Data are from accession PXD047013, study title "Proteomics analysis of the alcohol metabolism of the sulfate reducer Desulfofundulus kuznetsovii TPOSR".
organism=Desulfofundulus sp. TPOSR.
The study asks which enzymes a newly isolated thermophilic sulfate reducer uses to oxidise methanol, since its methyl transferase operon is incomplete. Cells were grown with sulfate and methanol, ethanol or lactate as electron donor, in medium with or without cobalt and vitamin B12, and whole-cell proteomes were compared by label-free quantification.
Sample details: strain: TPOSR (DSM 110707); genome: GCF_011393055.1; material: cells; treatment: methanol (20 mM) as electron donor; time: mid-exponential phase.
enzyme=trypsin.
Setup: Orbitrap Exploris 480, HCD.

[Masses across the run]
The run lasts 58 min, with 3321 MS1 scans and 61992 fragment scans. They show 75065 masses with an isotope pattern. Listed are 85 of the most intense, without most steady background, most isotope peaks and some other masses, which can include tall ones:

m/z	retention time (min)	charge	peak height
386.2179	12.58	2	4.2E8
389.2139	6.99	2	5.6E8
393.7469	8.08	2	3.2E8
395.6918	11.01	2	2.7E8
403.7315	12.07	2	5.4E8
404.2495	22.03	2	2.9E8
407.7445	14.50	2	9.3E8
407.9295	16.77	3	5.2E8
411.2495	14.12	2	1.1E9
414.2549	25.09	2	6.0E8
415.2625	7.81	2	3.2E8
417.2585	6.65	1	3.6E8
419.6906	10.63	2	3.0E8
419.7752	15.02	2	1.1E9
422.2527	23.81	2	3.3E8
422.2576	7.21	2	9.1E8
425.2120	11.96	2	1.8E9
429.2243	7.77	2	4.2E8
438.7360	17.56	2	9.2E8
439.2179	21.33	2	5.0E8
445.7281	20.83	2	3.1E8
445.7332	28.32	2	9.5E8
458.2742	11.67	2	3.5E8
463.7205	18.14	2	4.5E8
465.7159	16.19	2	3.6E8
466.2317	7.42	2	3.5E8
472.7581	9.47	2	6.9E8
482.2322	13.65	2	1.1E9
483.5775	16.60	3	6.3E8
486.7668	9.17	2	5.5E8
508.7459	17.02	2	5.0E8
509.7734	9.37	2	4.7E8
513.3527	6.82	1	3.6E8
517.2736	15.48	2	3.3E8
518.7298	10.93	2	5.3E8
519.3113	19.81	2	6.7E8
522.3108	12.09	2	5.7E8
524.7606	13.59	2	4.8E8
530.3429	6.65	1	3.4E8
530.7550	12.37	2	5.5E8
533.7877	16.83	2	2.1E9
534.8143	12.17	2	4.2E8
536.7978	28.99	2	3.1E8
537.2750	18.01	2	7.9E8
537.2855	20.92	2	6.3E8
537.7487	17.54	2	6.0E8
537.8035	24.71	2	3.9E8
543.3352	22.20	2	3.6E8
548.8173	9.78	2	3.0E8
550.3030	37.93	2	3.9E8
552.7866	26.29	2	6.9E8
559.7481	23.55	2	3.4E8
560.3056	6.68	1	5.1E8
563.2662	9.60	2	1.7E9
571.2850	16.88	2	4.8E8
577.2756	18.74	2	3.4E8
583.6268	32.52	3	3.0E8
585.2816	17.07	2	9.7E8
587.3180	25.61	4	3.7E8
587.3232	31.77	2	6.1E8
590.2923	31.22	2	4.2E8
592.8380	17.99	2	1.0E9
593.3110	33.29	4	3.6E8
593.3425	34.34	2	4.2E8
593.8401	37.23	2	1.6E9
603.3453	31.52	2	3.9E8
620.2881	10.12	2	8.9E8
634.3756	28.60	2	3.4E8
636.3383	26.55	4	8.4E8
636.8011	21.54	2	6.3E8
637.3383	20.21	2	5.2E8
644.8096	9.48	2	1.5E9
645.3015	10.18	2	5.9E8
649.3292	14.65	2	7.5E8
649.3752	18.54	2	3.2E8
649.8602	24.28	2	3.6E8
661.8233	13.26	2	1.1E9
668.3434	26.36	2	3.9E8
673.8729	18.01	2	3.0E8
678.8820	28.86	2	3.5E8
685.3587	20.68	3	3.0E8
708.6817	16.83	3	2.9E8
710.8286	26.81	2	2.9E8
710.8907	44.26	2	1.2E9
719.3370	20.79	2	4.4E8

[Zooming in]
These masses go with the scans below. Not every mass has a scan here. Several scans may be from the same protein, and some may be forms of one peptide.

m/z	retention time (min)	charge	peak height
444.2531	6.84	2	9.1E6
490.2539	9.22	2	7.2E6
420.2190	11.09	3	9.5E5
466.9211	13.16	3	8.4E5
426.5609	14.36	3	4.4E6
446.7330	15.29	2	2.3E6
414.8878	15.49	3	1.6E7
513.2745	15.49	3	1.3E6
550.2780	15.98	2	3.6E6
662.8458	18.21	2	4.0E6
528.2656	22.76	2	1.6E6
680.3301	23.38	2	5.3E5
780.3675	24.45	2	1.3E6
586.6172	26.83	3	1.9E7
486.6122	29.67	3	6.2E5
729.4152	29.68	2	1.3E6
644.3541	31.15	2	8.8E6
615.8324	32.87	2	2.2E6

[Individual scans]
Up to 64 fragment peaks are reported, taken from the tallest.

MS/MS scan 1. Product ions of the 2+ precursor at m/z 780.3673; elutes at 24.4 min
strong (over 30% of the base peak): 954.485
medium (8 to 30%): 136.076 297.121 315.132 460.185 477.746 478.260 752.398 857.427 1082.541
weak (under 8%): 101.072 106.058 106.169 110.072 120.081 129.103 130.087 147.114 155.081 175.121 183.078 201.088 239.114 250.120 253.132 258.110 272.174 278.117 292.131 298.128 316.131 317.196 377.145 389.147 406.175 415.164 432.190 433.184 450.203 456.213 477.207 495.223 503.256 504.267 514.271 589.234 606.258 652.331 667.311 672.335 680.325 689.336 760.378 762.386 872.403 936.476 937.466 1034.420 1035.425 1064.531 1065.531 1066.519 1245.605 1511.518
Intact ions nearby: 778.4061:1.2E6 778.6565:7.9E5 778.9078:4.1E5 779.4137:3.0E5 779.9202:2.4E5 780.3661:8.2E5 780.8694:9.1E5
Possible peptides:
1) EANYQPPAWGEAAR (confident, 99%)
From: Selenocysteine-specific elongation factor (SAMN02745219_02517, A0A1M6J5V9, Desulfofundulus thermosubterraneus)
Marked peaks: 175.121 -> y1, 317.196 -> y3, 503.256 -> y5, 689.336 -> y6, 760.378 -> y7, 857.427 -> y8, 954.485 -> y9, 477.746 -> y9²⁺, 1082.541 -> y10, 1245.605 -> y11, 680.325 -> y12²⁺, 201.088 -> b2, 315.132 -> b3, 606.258 -> b5, 936.476 -> y9-H2O, 937.466 -> y9-NH3, 1064.531 -> y10-H2O, 1065.531 -> y10-NH3, 183.078 -> b2-H2O, 297.121 -> b3-H2O, 460.185 -> b4-H2O, 589.234 -> b5-NH3, 250.120 -> int(NY-CO), 258.110 -> int(GEA), 278.117 -> int(NY), 292.131 -> int(YQ), 406.175 -> int(NYQ), 101.072 -> immonium Q, 136.076 -> immonium Y

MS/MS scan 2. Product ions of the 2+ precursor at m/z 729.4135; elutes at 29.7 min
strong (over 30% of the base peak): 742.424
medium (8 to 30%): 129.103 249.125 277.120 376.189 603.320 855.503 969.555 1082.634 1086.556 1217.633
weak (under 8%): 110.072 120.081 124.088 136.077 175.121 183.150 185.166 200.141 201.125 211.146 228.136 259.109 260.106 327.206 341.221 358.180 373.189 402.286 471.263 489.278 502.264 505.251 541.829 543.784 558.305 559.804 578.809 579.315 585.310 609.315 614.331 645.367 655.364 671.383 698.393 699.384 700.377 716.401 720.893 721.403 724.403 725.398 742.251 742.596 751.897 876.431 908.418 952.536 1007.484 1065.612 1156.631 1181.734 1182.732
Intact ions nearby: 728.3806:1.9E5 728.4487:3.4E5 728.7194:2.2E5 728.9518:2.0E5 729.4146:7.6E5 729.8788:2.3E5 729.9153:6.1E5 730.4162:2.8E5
Possible peptides:
1) EFVLNIPGADRVK (confident, 99%)
From: Flavin reductase family protein (GFC01_08730, A0A6N7IS62, Desulfofundulus thermobenzoicus)
Marked peaks: 402.286 -> y3, 645.367 -> y6, 742.424 -> y7, 855.503 -> y8, 969.555 -> y9, 1082.634 -> y10, 541.829 -> y10²⁺, 277.120 -> b2, 376.189 -> b3, 489.278 -> b4, 603.320 -> b5, 716.401 -> b6, 129.103 -> y1-H2O, 724.403 -> y7-H2O, 725.398 -> y7-NH3, 952.536 -> y9-NH3, 1065.612 -> y10-NH3, 259.109 -> b2-H2O, 358.180 -> b3-H2O, 471.263 -> b4-H2O, 585.310 -> b5-H2O, 698.393 -> b6-H2O, 699.384 -> b6-NH3, 249.125 -> a2, 720.893 -> parent-NH3²⁺, 183.150 -> int(IP-CO), 200.141 -> int(LN-CO), 211.146 -> int(IP), 228.136 -> int(LN), 327.206 -> int(VLN), 341.221 -> int(LNI), 120.081 -> immonium F

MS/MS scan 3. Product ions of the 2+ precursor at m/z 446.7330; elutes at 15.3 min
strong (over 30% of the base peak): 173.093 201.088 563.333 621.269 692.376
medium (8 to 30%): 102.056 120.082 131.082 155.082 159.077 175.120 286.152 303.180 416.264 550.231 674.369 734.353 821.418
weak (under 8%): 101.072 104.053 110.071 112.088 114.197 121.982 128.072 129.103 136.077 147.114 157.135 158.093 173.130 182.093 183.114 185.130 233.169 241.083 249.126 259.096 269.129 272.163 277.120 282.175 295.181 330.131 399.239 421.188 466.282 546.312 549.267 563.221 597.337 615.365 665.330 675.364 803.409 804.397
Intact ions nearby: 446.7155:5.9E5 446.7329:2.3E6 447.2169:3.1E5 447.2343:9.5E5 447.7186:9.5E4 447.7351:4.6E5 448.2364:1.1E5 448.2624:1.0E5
Possible peptides:
1) AEEFIQR (confident, 99%)
From: HAD-IA family hydrolase (GFC01_11835, A0A6N7IU06, Desulfofundulus thermobenzoicus)
Marked peaks: 175.120 -> y1, 303.180 -> y2, 416.264 -> y3, 563.333 -> y4, 692.376 -> y5, 821.418 -> y6, 201.088 -> b2, 330.131 -> b3, 158.093 -> y1-NH3, 286.152 -> y2-NH3, 399.239 -> y3-NH3, 546.312 -> y4-NH3, 674.369 -> y5-H2O, 803.409 -> y6-H2O, 804.397 -> y6-NH3, 173.093 -> a2, 241.083 -> int(EE-H2O), 249.126 -> int(EF-CO), 259.096 -> int(EE), 277.120 -> int(EF), 101.072 -> immonium Q, 102.056 -> immonium E, 112.088 -> immonium R-NH3, 120.082 -> immonium F

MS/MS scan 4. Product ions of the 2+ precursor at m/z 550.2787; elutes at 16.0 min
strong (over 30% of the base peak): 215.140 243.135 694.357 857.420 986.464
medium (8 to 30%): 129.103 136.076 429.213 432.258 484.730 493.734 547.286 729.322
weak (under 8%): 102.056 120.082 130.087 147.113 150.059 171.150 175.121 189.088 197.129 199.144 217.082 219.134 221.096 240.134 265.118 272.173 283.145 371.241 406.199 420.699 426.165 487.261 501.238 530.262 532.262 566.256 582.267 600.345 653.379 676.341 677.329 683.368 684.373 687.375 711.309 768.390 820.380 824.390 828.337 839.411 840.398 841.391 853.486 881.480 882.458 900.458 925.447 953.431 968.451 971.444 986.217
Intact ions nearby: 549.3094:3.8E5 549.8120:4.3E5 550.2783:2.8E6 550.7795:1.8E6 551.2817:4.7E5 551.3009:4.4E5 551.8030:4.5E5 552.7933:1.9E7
Possible peptides:
1) LEYFDREK (confident, 99%)
From: Selenocysteine-specific elongation factor (SAMN02745219_02517, A0A1M6J5V9, Desulfofundulus thermosubterraneus)
Marked peaks: 147.113 -> y1, 432.258 -> y3, 547.286 -> y4, 694.357 -> y5, 857.420 -> y6, 429.213 -> y6²⁺, 986.464 -> y7, 493.734 -> y7²⁺, 243.135 -> b2, 406.199 -> b3, 824.390 -> b6, 953.431 -> b7, 129.103 -> y1-H2O, 130.087 -> y1-NH3, 530.262 -> y4-NH3, 676.341 -> y5-H2O, 677.329 -> y5-NH3, 839.411 -> y6-H2O, 840.398 -> y6-NH3, 420.699 -> y6-NH3²⁺, 968.451 -> y7-H2O, 484.730 -> y7-H2O²⁺, 215.140 -> a2, 925.447 -> a7, 426.165 -> int(YFD), 582.267 -> int(YFDR), 102.056 -> immonium E, 120.082 -> immonium F, 136.076 -> immonium Y

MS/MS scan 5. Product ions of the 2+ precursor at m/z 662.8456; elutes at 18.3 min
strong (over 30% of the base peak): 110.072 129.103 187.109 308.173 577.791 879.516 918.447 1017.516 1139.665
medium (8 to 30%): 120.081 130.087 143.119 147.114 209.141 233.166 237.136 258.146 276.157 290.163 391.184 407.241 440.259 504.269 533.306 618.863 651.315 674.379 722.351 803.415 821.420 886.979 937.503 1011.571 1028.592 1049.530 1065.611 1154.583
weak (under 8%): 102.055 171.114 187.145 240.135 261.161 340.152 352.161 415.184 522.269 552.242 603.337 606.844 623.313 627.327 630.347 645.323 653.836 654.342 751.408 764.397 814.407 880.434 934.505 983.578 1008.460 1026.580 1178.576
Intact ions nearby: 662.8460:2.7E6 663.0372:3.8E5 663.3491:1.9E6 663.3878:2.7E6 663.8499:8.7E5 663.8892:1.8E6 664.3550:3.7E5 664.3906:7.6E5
Possible peptides:
1) AVHVDEAVLDEK (confident, 99%)
From: Flavin reductase family protein (GFC01_08730, A0A6N7IS62, Desulfofundulus thermobenzoicus)
Marked peaks: 147.114 -> y1, 276.157 -> y2, 391.184 -> y3, 504.269 -> y4, 603.337 -> y5, 674.379 -> y6, 803.415 -> y7, 918.447 -> y8, 1017.516 -> y9, 1154.583 -> y10, 577.791 -> y10²⁺, 627.327 -> y11²⁺, 171.114 -> b2, 308.173 -> b3, 407.241 -> b4, 522.269 -> b5, 651.315 -> b6, 722.351 -> b7, 821.420 -> b8, 934.505 -> b9, 1049.530 -> b10, 1178.576 -> b11, 129.103 -> y1-H2O, 130.087 -> y1-NH3, 258.146 -> y2-H2O, 290.163 -> b3-H2O, 143.119 -> a2, 653.836 -> parent-H2O²⁺, 209.141 -> int(VH-CO), 237.136 -> int(VH), 352.161 -> int(HVD), 415.184 -> int(VDEA), 102.055 -> immonium E, 110.072 -> immonium H, 654.342 -> parent-H2O²⁺ M+1

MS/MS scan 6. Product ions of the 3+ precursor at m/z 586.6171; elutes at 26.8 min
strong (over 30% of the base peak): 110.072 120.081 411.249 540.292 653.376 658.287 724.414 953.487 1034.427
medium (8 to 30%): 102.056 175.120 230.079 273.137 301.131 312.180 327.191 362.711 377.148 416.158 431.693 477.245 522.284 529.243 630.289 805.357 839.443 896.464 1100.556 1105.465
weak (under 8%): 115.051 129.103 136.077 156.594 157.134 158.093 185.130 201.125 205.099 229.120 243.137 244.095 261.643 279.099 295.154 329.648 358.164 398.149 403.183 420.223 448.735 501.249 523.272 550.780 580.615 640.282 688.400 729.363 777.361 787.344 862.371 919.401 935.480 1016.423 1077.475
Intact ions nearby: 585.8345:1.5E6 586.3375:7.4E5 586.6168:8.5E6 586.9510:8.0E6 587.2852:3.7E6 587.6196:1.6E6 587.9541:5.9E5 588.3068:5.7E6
Possible peptides:
1) HYDLEFGGDALEVHR (confident, 99%)
From: Adenine phosphoribosyltransferase (apt, A0A1M6LXN9, Desulfofundulus thermosubterraneus)
Marked peaks: 175.120 -> y1, 312.180 -> y2, 156.594 -> y2²⁺, 411.249 -> y3, 540.292 -> y4, 653.376 -> y5, 327.191 -> y5²⁺, 724.414 -> y6, 362.711 -> y6²⁺, 839.443 -> y7, 420.223 -> y7²⁺, 896.464 -> y8, 448.735 -> y8²⁺, 953.487 -> y9, 477.245 -> y9²⁺, 1100.556 -> y10, 550.780 -> y10²⁺, 729.363 -> y13²⁺, 301.131 -> b2, 416.158 -> b3, 529.243 -> b4, 658.287 -> b5, 329.648 -> b5²⁺, 805.357 -> b6, 403.183 -> b6²⁺, 862.371 -> b7, 431.693 -> b7²⁺, 919.401 -> b8, 1034.427 -> b9, 1105.465 -> b10, 158.093 -> y1-NH3, 295.154 -> y2-NH3, 522.284 -> y4-H2O, 261.643 -> y4-H2O²⁺, 935.480 -> y9-H2O, 398.149 -> b3-H2O, 640.282 -> b5-H2O, 787.344 -> b6-H2O, 1016.423 -> b9-H2O, 273.137 -> a2, 501.249 -> a4, 630.289 -> a5, 777.361 -> a6, 1077.475 -> a10, 580.615 -> parent-H2O³⁺, 115.051 -> int(GG), 157.134 -> int(AL-CO), 185.130 -> int(AL), 201.125 -> int(DL-CO), 205.099 -> int(FG), 229.120 -> int(DL), 230.079 -> int(GGD), 243.137 -> int(LE), 244.095 -> int(GDA), 279.099 -> int(YD), 358.164 -> int(DLE), 377.148 -> int(FGGD), 102.056 -> immonium E, 110.072 -> immonium H, 120.081 -> immonium F, 136.077 -> immonium Y

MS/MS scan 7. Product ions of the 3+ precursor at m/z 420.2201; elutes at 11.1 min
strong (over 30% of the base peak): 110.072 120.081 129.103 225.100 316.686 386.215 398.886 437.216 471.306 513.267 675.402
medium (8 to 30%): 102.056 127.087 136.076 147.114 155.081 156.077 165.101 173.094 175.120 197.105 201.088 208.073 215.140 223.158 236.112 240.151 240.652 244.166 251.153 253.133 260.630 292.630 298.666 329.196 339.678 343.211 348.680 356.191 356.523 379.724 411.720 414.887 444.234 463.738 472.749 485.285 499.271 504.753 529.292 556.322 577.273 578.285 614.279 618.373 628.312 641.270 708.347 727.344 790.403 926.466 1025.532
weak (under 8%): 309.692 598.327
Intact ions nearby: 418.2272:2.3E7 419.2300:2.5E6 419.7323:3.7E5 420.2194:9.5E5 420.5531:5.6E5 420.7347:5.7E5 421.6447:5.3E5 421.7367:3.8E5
Possible peptides:
1) HLADM(ox)GFARPK (confident, 99%)
From: a variant or close relative of Flavin reductase family protein (GFC01_08730, A0A6N7IS62, Desulfofundulus thermobenzoicus)
Marked peaks: 147.114 -> y1, 244.166 -> y2, 471.306 -> y4, 618.373 -> y5, 309.692 -> y5²⁺, 675.402 -> y6, 411.720 -> y7²⁺, 504.753 -> y9²⁺, 251.153 -> b2, 437.216 -> b4, 292.630 -> b5²⁺, 641.270 -> b6, 129.103 -> y1-H2O, 379.724 -> y7-CH4SO²⁺, 577.273 -> b6-CH4SO, 223.158 -> a2, 398.886 -> parent-CH4SO³⁺, 110.072 -> immonium H, 120.081 -> immonium F

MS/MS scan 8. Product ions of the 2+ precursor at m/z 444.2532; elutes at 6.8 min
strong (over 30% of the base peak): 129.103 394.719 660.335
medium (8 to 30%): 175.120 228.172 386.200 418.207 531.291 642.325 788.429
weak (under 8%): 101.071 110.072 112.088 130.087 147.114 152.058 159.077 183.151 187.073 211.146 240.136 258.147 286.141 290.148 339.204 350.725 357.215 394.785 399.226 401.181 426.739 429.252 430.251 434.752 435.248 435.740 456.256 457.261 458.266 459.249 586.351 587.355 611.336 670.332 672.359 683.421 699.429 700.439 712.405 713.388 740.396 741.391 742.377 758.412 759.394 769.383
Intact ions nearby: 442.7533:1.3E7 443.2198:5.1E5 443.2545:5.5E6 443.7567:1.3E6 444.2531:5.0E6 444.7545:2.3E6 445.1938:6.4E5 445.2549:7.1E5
Possible peptides:
1) VKEIQDR (confident, 99%)
From: YidC/Oxa1 family membrane protein insertase (SAMN02745219_00795, A0A1M6D253, Desulfofundulus thermosubterraneus)
Marked peaks: 175.120 -> y1, 290.148 -> y2, 418.207 -> y3, 531.291 -> y4, 660.335 -> y5, 788.429 -> y6, 394.719 -> y6²⁺, 228.172 -> b2, 357.215 -> b3, 713.388 -> b6, 401.181 -> y3-NH3, 642.325 -> y5-H2O, 211.146 -> b2-NH3, 339.204 -> b3-H2O, 435.248 -> parent-H2O²⁺, 435.740 -> parent-NH3²⁺, 240.136 -> int(KE-H2O), 258.147 -> int(KE), 101.071 -> immonium Q, 112.088 -> immonium R-NH3

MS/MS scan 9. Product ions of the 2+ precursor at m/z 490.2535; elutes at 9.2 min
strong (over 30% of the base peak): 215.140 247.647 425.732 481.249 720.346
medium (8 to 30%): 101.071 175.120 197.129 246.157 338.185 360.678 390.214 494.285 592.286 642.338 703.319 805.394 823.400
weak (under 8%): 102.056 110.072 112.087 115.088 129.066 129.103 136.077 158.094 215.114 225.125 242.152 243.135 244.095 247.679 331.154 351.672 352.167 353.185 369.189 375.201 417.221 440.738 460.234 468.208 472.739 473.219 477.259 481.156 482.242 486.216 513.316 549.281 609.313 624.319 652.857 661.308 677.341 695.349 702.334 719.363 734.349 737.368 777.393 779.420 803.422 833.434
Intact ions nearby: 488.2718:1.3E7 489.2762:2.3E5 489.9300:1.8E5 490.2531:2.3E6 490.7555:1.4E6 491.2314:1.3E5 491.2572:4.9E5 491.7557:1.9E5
Possible peptides:
1) EIQDRYR (confident, 99%)
From: YidC/Oxa1 family membrane protein insertase (SAMN02745219_00795, A0A1M6D253, Desulfofundulus thermosubterraneus)
Marked peaks: 175.120 -> y1, 338.185 -> y2, 494.285 -> y3, 609.313 -> y4, 737.368 -> y5, 369.189 -> y5²⁺, 425.732 -> y6²⁺, 243.135 -> b2, 805.394 -> b6, 158.094 -> y1-NH3, 477.259 -> y3-NH3, 592.286 -> y4-NH3, 719.363 -> y5-H2O, 720.346 -> y5-NH3, 360.678 -> y5-NH3²⁺, 833.434 -> y6-NH3, 417.221 -> y6-NH3²⁺, 225.125 -> b2-H2O, 353.185 -> b3-H2O, 468.208 -> b4-H2O, 624.319 -> b5-H2O, 102.056 -> a1, 215.140 -> a2, 777.393 -> a6, 481.249 -> parent-H2O²⁺, 242.152 -> int(IQ), 244.095 -> int(QD), 101.071 -> immonium Q, 112.087 -> immonium R-NH3, 136.077 -> immonium Y

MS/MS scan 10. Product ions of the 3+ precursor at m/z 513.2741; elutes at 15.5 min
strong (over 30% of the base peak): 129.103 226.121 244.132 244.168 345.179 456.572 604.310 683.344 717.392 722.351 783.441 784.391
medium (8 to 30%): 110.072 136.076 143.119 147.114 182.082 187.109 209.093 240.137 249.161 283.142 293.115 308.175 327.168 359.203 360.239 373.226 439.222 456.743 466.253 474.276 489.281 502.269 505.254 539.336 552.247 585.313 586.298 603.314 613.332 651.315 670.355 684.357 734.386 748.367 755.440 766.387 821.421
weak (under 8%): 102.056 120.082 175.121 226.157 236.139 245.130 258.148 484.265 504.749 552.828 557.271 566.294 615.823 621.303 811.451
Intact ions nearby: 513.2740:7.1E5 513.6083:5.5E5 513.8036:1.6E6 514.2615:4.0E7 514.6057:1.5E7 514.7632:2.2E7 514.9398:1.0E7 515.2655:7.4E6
Relative to scan 5, this peptide measures about 213.12 Da heavier. Shared peaks include scan 5's b3, b6, b7 and b8. Shifted by that mass, divided by the ion's charge: that scan's y1 to 360.239 (y3 here), y2 to 489.281 (y4 here), y3 to 604.310 (y5 here), y4 to 717.392 (y6 here), y10²⁺ to 684.357 (y12²⁺ here).
Possible peptides:
1) AVHVDEAVLDEKGR (confident, 99%)
From: Flavin reductase family protein (GFC01_08730, A0A6N7IS62, Desulfofundulus thermobenzoicus)
Marked peaks: 175.121 -> y1, 360.239 -> y3, 489.281 -> y4, 604.310 -> y5, 717.392 -> y6, 359.203 -> y6²⁺, 566.294 -> y10²⁺, 615.823 -> y11²⁺, 684.357 -> y12²⁺, 456.572 -> y12³⁺, 308.175 -> b3, 651.315 -> b6, 722.351 -> b7, 821.421 -> b8, 236.139 -> y4-H2O²⁺, 586.298 -> y5-H2O, 143.119 -> a2, 102.056 -> immonium E, 110.072 -> immonium H

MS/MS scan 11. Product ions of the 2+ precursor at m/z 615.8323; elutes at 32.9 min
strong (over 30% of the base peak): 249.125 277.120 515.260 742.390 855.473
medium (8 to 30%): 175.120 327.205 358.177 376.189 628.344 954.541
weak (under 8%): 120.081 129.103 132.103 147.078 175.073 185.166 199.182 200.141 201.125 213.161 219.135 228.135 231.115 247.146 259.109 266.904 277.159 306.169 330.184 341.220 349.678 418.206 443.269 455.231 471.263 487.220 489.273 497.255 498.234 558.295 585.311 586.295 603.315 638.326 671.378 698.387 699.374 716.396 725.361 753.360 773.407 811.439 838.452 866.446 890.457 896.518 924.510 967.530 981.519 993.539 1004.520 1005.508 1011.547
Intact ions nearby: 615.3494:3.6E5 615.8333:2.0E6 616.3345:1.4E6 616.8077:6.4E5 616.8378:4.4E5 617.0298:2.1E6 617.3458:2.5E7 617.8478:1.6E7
Relative to scan 2, this peptide measures about 227.16 Da lighter. Recurring here: scan 2's b2, b3, b4, b5 and b6. Moved by the same mass: that scan's y3 to 175.120 (y1 here), y6 to 418.206 (y4 here), y7 to 515.260 (y5 here), y8 to 628.344 (y6 here), y9 to 742.390 (y7 here).
Possible peptides:
1) EFVLNIPGADR (confident, 99%)
From: Flavin reductase family protein (GFC01_08730, A0A6N7IS62, Desulfofundulus thermobenzoicus)
Marked peaks: 175.120 -> y1, 418.206 -> y4, 515.260 -> y5, 628.344 -> y6, 742.390 -> y7, 855.473 -> y8, 954.541 -> y9, 277.120 -> b2, 376.189 -> b3, 489.273 -> b4, 603.315 -> b5, 716.396 -> b6, 498.234 -> y5-NH3, 725.361 -> y7-NH3, 838.452 -> y8-NH3, 259.109 -> b2-H2O, 358.177 -> b3-H2O, 471.263 -> b4-H2O, 585.311 -> b5-H2O, 586.295 -> b5-NH3, 698.387 -> b6-H2O, 699.374 -> b6-NH3, 249.125 -> a2, 185.166 -> int(VL-CO), 200.141 -> int(LN-CO), 213.161 -> int(VL), 228.135 -> int(LN), 247.146 -> int(FV), 327.205 -> int(VLN), 341.220 -> int(LNI), 120.081 -> immonium F

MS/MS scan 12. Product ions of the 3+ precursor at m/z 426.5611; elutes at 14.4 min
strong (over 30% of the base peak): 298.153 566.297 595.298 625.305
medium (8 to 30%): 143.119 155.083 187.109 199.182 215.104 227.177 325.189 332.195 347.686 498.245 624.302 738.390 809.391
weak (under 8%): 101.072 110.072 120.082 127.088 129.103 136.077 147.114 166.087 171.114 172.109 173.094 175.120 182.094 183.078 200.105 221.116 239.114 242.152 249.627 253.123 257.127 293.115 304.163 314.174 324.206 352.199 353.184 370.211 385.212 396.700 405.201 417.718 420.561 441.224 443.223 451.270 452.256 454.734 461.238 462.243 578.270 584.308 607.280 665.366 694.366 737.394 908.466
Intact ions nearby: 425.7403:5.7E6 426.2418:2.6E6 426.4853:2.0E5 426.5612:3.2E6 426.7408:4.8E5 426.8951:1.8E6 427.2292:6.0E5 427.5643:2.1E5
Possible peptides:
1) QAGIVDVPGHER (confident, 99%)
From: Selenocysteine-specific elongation factor (SAMN02745219_02517, A0A1M6J5V9, Desulfofundulus thermosubterraneus)
Marked peaks: 175.120 -> y1, 304.163 -> y2, 441.224 -> y3, 221.116 -> y3²⁺, 498.245 -> y4, 249.627 -> y4²⁺, 595.298 -> y5, 298.153 -> y5²⁺, 694.366 -> y6, 347.686 -> y6²⁺, 809.391 -> y7, 405.201 -> y7²⁺, 908.466 -> y8, 454.734 -> y8²⁺, 200.105 -> b2, 257.127 -> b3, 370.211 -> b4, 584.308 -> b6, 578.270 -> y5-NH3, 182.094 -> b2-H2O, 183.078 -> b2-NH3, 239.114 -> b3-H2O, 352.199 -> b4-H2O, 353.184 -> b4-NH3, 451.270 -> b5-H2O, 452.256 -> b5-NH3, 566.297 -> b6-H2O, 665.366 -> b7-H2O, 101.072 -> a1, 172.109 -> a2, 420.561 -> parent-H2O³⁺, 127.088 -> int(PG-CO), 143.119 -> int(GI-CO), 155.083 -> int(PG), 171.114 -> int(GI), 187.109 -> int(VD-CO), 215.104 -> int(VD), 242.152 -> int(AGI), 314.174 -> int(VDV), 385.212 -> int(GIVD), 110.072 -> immonium H

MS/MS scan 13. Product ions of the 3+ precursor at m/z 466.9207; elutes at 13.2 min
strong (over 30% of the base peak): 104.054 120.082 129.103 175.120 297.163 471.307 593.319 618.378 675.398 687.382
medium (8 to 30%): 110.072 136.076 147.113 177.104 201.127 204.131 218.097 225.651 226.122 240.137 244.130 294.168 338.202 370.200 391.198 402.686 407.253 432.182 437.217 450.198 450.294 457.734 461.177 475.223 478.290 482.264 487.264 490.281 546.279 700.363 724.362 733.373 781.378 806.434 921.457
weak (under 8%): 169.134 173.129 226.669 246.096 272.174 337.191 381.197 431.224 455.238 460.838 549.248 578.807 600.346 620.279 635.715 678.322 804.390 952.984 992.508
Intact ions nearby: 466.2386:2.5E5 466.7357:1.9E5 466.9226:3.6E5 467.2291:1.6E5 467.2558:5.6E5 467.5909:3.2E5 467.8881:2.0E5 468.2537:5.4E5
Relative to scan 7, this peptide measures about 140.10 Da heavier. Shared peaks include scan 7's y1, y4, y5 and y6. Shifted by that mass: that scan's b6 to 781.378 (b7 here).
Possible peptides:
1) RHLADMGFARPK (confident, 99%)
From: a variant or close relative of Flavin reductase family protein (GFC01_08730, A0A6N7IS62, Desulfofundulus thermobenzoicus)
Marked peaks: 147.113 -> y1, 471.307 -> y4, 618.378 -> y5, 675.398 -> y6, 338.202 -> y6²⁺, 806.434 -> y7, 921.457 -> y8, 992.508 -> y9, 294.168 -> b2, 407.253 -> b3, 204.131 -> b3²⁺, 478.290 -> b4, 593.319 -> b5, 297.163 -> b5²⁺, 724.362 -> b6, 781.378 -> b7, 391.198 -> b7²⁺, 129.103 -> y1-H2O, 450.294 -> a4, 437.217 -> int(HLAD), 104.054 -> immonium M, 110.072 -> immonium H, 120.082 -> immonium F

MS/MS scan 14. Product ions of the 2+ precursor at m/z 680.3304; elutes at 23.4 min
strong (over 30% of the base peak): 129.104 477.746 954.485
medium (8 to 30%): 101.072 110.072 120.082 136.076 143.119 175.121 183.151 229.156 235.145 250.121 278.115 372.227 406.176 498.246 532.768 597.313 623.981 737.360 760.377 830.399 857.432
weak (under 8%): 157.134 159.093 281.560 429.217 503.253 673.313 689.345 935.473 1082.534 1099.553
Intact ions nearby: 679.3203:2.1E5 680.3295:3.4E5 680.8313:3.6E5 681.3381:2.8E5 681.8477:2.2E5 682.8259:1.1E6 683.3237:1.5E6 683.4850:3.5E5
Relative to scan 1, this peptide measures about 200.07 Da lighter. Shared peaks include that scan's y1, y5, y6, y7, y8, y9, y9²⁺ and y10. Moved by the same mass: scan 1's b5 to 406.176 (b3 here).
Possible peptides:
1) NYQPPAWGEAAR (confident, 99%)
From: Selenocysteine-specific elongation factor (SAMN02745219_02517, A0A1M6J5V9, Desulfofundulus thermosubterraneus)
Marked peaks: 175.121 -> y1, 503.253 -> y5, 689.345 -> y6, 760.377 -> y7, 857.432 -> y8, 429.217 -> y8²⁺, 954.485 -> y9, 477.746 -> y9²⁺, 1082.534 -> y10, 278.115 -> b2, 406.176 -> b3, 532.768 -> y10-H2O²⁺, 250.121 -> a2, 101.072 -> immonium Q, 136.076 -> immonium Y, 159.093 -> immonium W

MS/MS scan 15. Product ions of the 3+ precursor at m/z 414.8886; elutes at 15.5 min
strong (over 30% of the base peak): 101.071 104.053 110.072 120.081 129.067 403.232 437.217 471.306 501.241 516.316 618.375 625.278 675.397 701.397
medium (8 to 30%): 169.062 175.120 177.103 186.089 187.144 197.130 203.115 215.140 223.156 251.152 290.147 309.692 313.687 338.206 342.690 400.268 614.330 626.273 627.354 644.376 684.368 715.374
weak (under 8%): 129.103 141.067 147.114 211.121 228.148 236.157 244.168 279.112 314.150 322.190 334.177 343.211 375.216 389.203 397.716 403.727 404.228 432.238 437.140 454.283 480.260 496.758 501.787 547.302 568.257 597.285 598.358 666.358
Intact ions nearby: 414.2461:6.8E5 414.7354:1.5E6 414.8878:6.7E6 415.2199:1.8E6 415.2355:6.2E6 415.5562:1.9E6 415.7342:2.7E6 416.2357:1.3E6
Relative to scan 7, this peptide measures about 15.99 Da lighter. The peaks in common include that scan's b2, b4, y1, y2, y4, y5, y5²⁺ and y6. Shifted by that mass, divided by the ion's charge: that scan's b6 to 625.278, y7²⁺ to 403.727, y9²⁺ to 496.758.
Possible peptides:
1) HLADMGFARPK (confident, 99%)
From: a variant or close relative of Flavin reductase family protein (GFC01_08730, A0A6N7IS62, Desulfofundulus thermobenzoicus)
Marked peaks: 147.114 -> y1, 244.168 -> y2, 400.268 -> y3, 471.306 -> y4, 236.157 -> y4²⁺, 618.375 -> y5, 309.692 -> y5²⁺, 675.397 -> y6, 338.206 -> y6²⁺, 403.727 -> y7²⁺, 496.758 -> y9²⁺, 251.152 -> b2, 322.190 -> b3, 437.217 -> b4, 568.257 -> b5, 625.278 -> b6, 129.103 -> y1-H2O, 454.283 -> y4-NH3, 223.156 -> a2, 597.285 -> a6, 228.148 -> int(AR), 375.216 -> int(FAR), 432.238 -> int(GFAR), 104.053 -> immonium M, 110.072 -> immonium H, 120.081 -> immonium F
Apparently also in the isolation window: GAGQLLDR (2+, m/z 415.23): 129.067 -> b2, 175.120 -> y1, 186.089 -> b3, 290.147 -> y2, 314.150 -> b4, 403.232 -> y3, 516.316 -> y4, 644.376 -> y5, 701.397 -> y6

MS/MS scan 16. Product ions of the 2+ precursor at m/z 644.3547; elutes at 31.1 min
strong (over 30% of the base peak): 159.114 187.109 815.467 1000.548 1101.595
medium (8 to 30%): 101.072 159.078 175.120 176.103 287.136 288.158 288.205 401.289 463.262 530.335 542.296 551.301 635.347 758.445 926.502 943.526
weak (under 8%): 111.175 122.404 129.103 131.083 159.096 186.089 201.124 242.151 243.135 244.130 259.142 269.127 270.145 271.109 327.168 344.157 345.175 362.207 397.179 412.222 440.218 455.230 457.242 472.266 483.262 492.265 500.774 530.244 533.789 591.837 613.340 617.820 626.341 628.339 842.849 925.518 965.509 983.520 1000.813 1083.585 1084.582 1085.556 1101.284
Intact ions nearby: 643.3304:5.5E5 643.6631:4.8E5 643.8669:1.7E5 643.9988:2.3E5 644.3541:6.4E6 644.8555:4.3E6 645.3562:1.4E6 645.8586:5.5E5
Possible peptides:
1) SVTGQGLDELLR (confident, 99%)
From: Selenocysteine-specific elongation factor (SAMN02745219_02517, A0A1M6J5V9, Desulfofundulus thermosubterraneus)
Marked peaks: 175.120 -> y1, 288.205 -> y2, 401.289 -> y3, 530.335 -> y4, 758.445 -> y6, 815.467 -> y7, 943.526 -> y8, 472.266 -> y8²⁺, 1000.548 -> y9, 500.774 -> y9²⁺, 1101.595 -> y10, 551.301 -> y10²⁺, 187.109 -> b2, 288.158 -> b3, 345.175 -> b4, 628.339 -> y5-NH3, 925.518 -> y8-H2O, 926.502 -> y8-NH3, 463.262 -> y8-H2O²⁺, 983.520 -> y9-NH3, 492.265 -> y9-NH3²⁺, 1083.585 -> y10-H2O, 542.296 -> y10-H2O²⁺, 270.145 -> b3-H2O, 327.168 -> b4-H2O, 455.230 -> b5-H2O, 159.114 -> a2, 635.347 -> parent-H2O²⁺, 131.083 -> int(TG-CO), 159.078 -> int(TG), 186.089 -> int(GQ), 201.124 -> int(VT), 243.135 -> int(EL), 269.127 -> int(TGQ-H2O), 287.136 -> int(TGQ), 344.157 -> int(TGQG), 101.072 -> immonium Q

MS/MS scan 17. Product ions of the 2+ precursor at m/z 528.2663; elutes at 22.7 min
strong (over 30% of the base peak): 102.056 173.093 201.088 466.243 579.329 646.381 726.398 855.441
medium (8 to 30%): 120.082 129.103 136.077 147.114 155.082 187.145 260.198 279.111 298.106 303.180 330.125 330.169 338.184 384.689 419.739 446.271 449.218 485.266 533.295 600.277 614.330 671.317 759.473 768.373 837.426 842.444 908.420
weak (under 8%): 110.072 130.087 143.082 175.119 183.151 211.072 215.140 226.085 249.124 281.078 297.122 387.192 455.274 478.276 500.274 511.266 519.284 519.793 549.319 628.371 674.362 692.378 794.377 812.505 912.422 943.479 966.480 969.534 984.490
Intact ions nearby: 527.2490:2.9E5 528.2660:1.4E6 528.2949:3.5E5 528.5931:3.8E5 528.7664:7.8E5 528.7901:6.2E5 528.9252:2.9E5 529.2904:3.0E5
Compared with scan 3, this peptide measures about 163.07 Da heavier. Recurring here: scan 3's b2. Shifted by that mass: scan 3's y1 to 338.184 (y2 here), y2 to 466.243 (y3 here), y3 to 579.329 (y4 here), y4 to 726.398 (y5 here), y5 to 855.441 (y6 here).
Possible peptides:
1) AEEFIQRY (confident, 99%)
From: HAD-IA family hydrolase (GFC01_11835, A0A6N7IU06, Desulfofundulus thermobenzoicus)
Marked peaks: 338.184 -> y2, 466.243 -> y3, 579.329 -> y4, 726.398 -> y5, 855.441 -> y6, 984.490 -> y7, 201.088 -> b2, 449.218 -> y3-NH3, 837.426 -> y6-H2O, 966.480 -> y7-H2O, 173.093 -> a2, 102.056 -> immonium E, 120.082 -> immonium F, 136.077 -> immonium Y

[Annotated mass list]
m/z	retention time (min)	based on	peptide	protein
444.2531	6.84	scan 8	VKEIQDR	YidC/Oxa1 family membrane protein insertase (A0A1M6D253)
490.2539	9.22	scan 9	EIQDRYR	YidC/Oxa1 family membrane protein insertase (A0A1M6D253)
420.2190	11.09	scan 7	HLADM(ox)GFARPK	a variant or close relative of Flavin reductase family protein (A0A6N7IS62)
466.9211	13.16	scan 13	RHLADMGFARPK	a variant or close relative of Flavin reductase family protein (A0A6N7IS62)
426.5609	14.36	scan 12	QAGIVDVPGHER	Selenocysteine-specific elongation factor (A0A1M6J5V9)
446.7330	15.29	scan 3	AEEFIQR	HAD-IA family hydrolase (A0A6N7IU06)
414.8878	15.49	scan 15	HLADMGFARPK	a variant or close relative of Flavin reductase family protein (A0A6N7IS62)
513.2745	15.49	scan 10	AVHVDEAVLDEKGR	Flavin reductase family protein (A0A6N7IS62)
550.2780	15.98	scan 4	LEYFDREK	Selenocysteine-specific elongation factor (A0A1M6J5V9)
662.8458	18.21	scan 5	AVHVDEAVLDEK	Flavin reductase family protein (A0A6N7IS62)
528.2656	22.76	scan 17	AEEFIQRY	HAD-IA family hydrolase (A0A6N7IU06)
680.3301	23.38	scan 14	NYQPPAWGEAAR	Selenocysteine-specific elongation factor (A0A1M6J5V9)
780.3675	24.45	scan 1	EANYQPPAWGEAAR	Selenocysteine-specific elongation factor (A0A1M6J5V9)
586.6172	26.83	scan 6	HYDLEFGGDALEVHR	apt
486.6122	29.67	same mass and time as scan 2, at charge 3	EFVLNIPGADRVK	Flavin reductase family protein (A0A6N7IS62)
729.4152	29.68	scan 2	EFVLNIPGADRVK	Flavin reductase family protein (A0A6N7IS62)
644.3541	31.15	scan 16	SVTGQGLDELLR	Selenocysteine-specific elongation factor (A0A1M6J5V9)
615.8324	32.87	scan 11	EFVLNIPGADR	Flavin reductase family protein (A0A6N7IS62)

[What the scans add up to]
- Scans 1, 4, 12, 14 and 16: 5 peptides of Selenocysteine-specific elongation factor (SAMN02745219_02517, A0A1M6J5V9, Desulfofundulus thermosubterraneus). These scans cover residues 55-66, 151-162, 528-541 and 614-621 of its 642 residues.
- Scans 2, 5, 7, 10, 11, 13 and 15: 6 peptides of Flavin reductase family protein (GFC01_08730, A0A6N7IS62, Desulfofundulus thermobenzoicus) or of its close relatives.
- Scans 3 and 17: 2 peptides of HAD-IA family hydrolase (GFC01_11835, A0A6N7IU06, Desulfofundulus thermobenzoicus). These scans cover residues 61-68 of its 220 residues.
- Scans 8 and 9: 2 peptides of YidC/Oxa1 family membrane protein insertase (SAMN02745219_00795, A0A1M6D253, Desulfofundulus thermosubterraneus). These scans cover residues 64-72 of its 228 residues.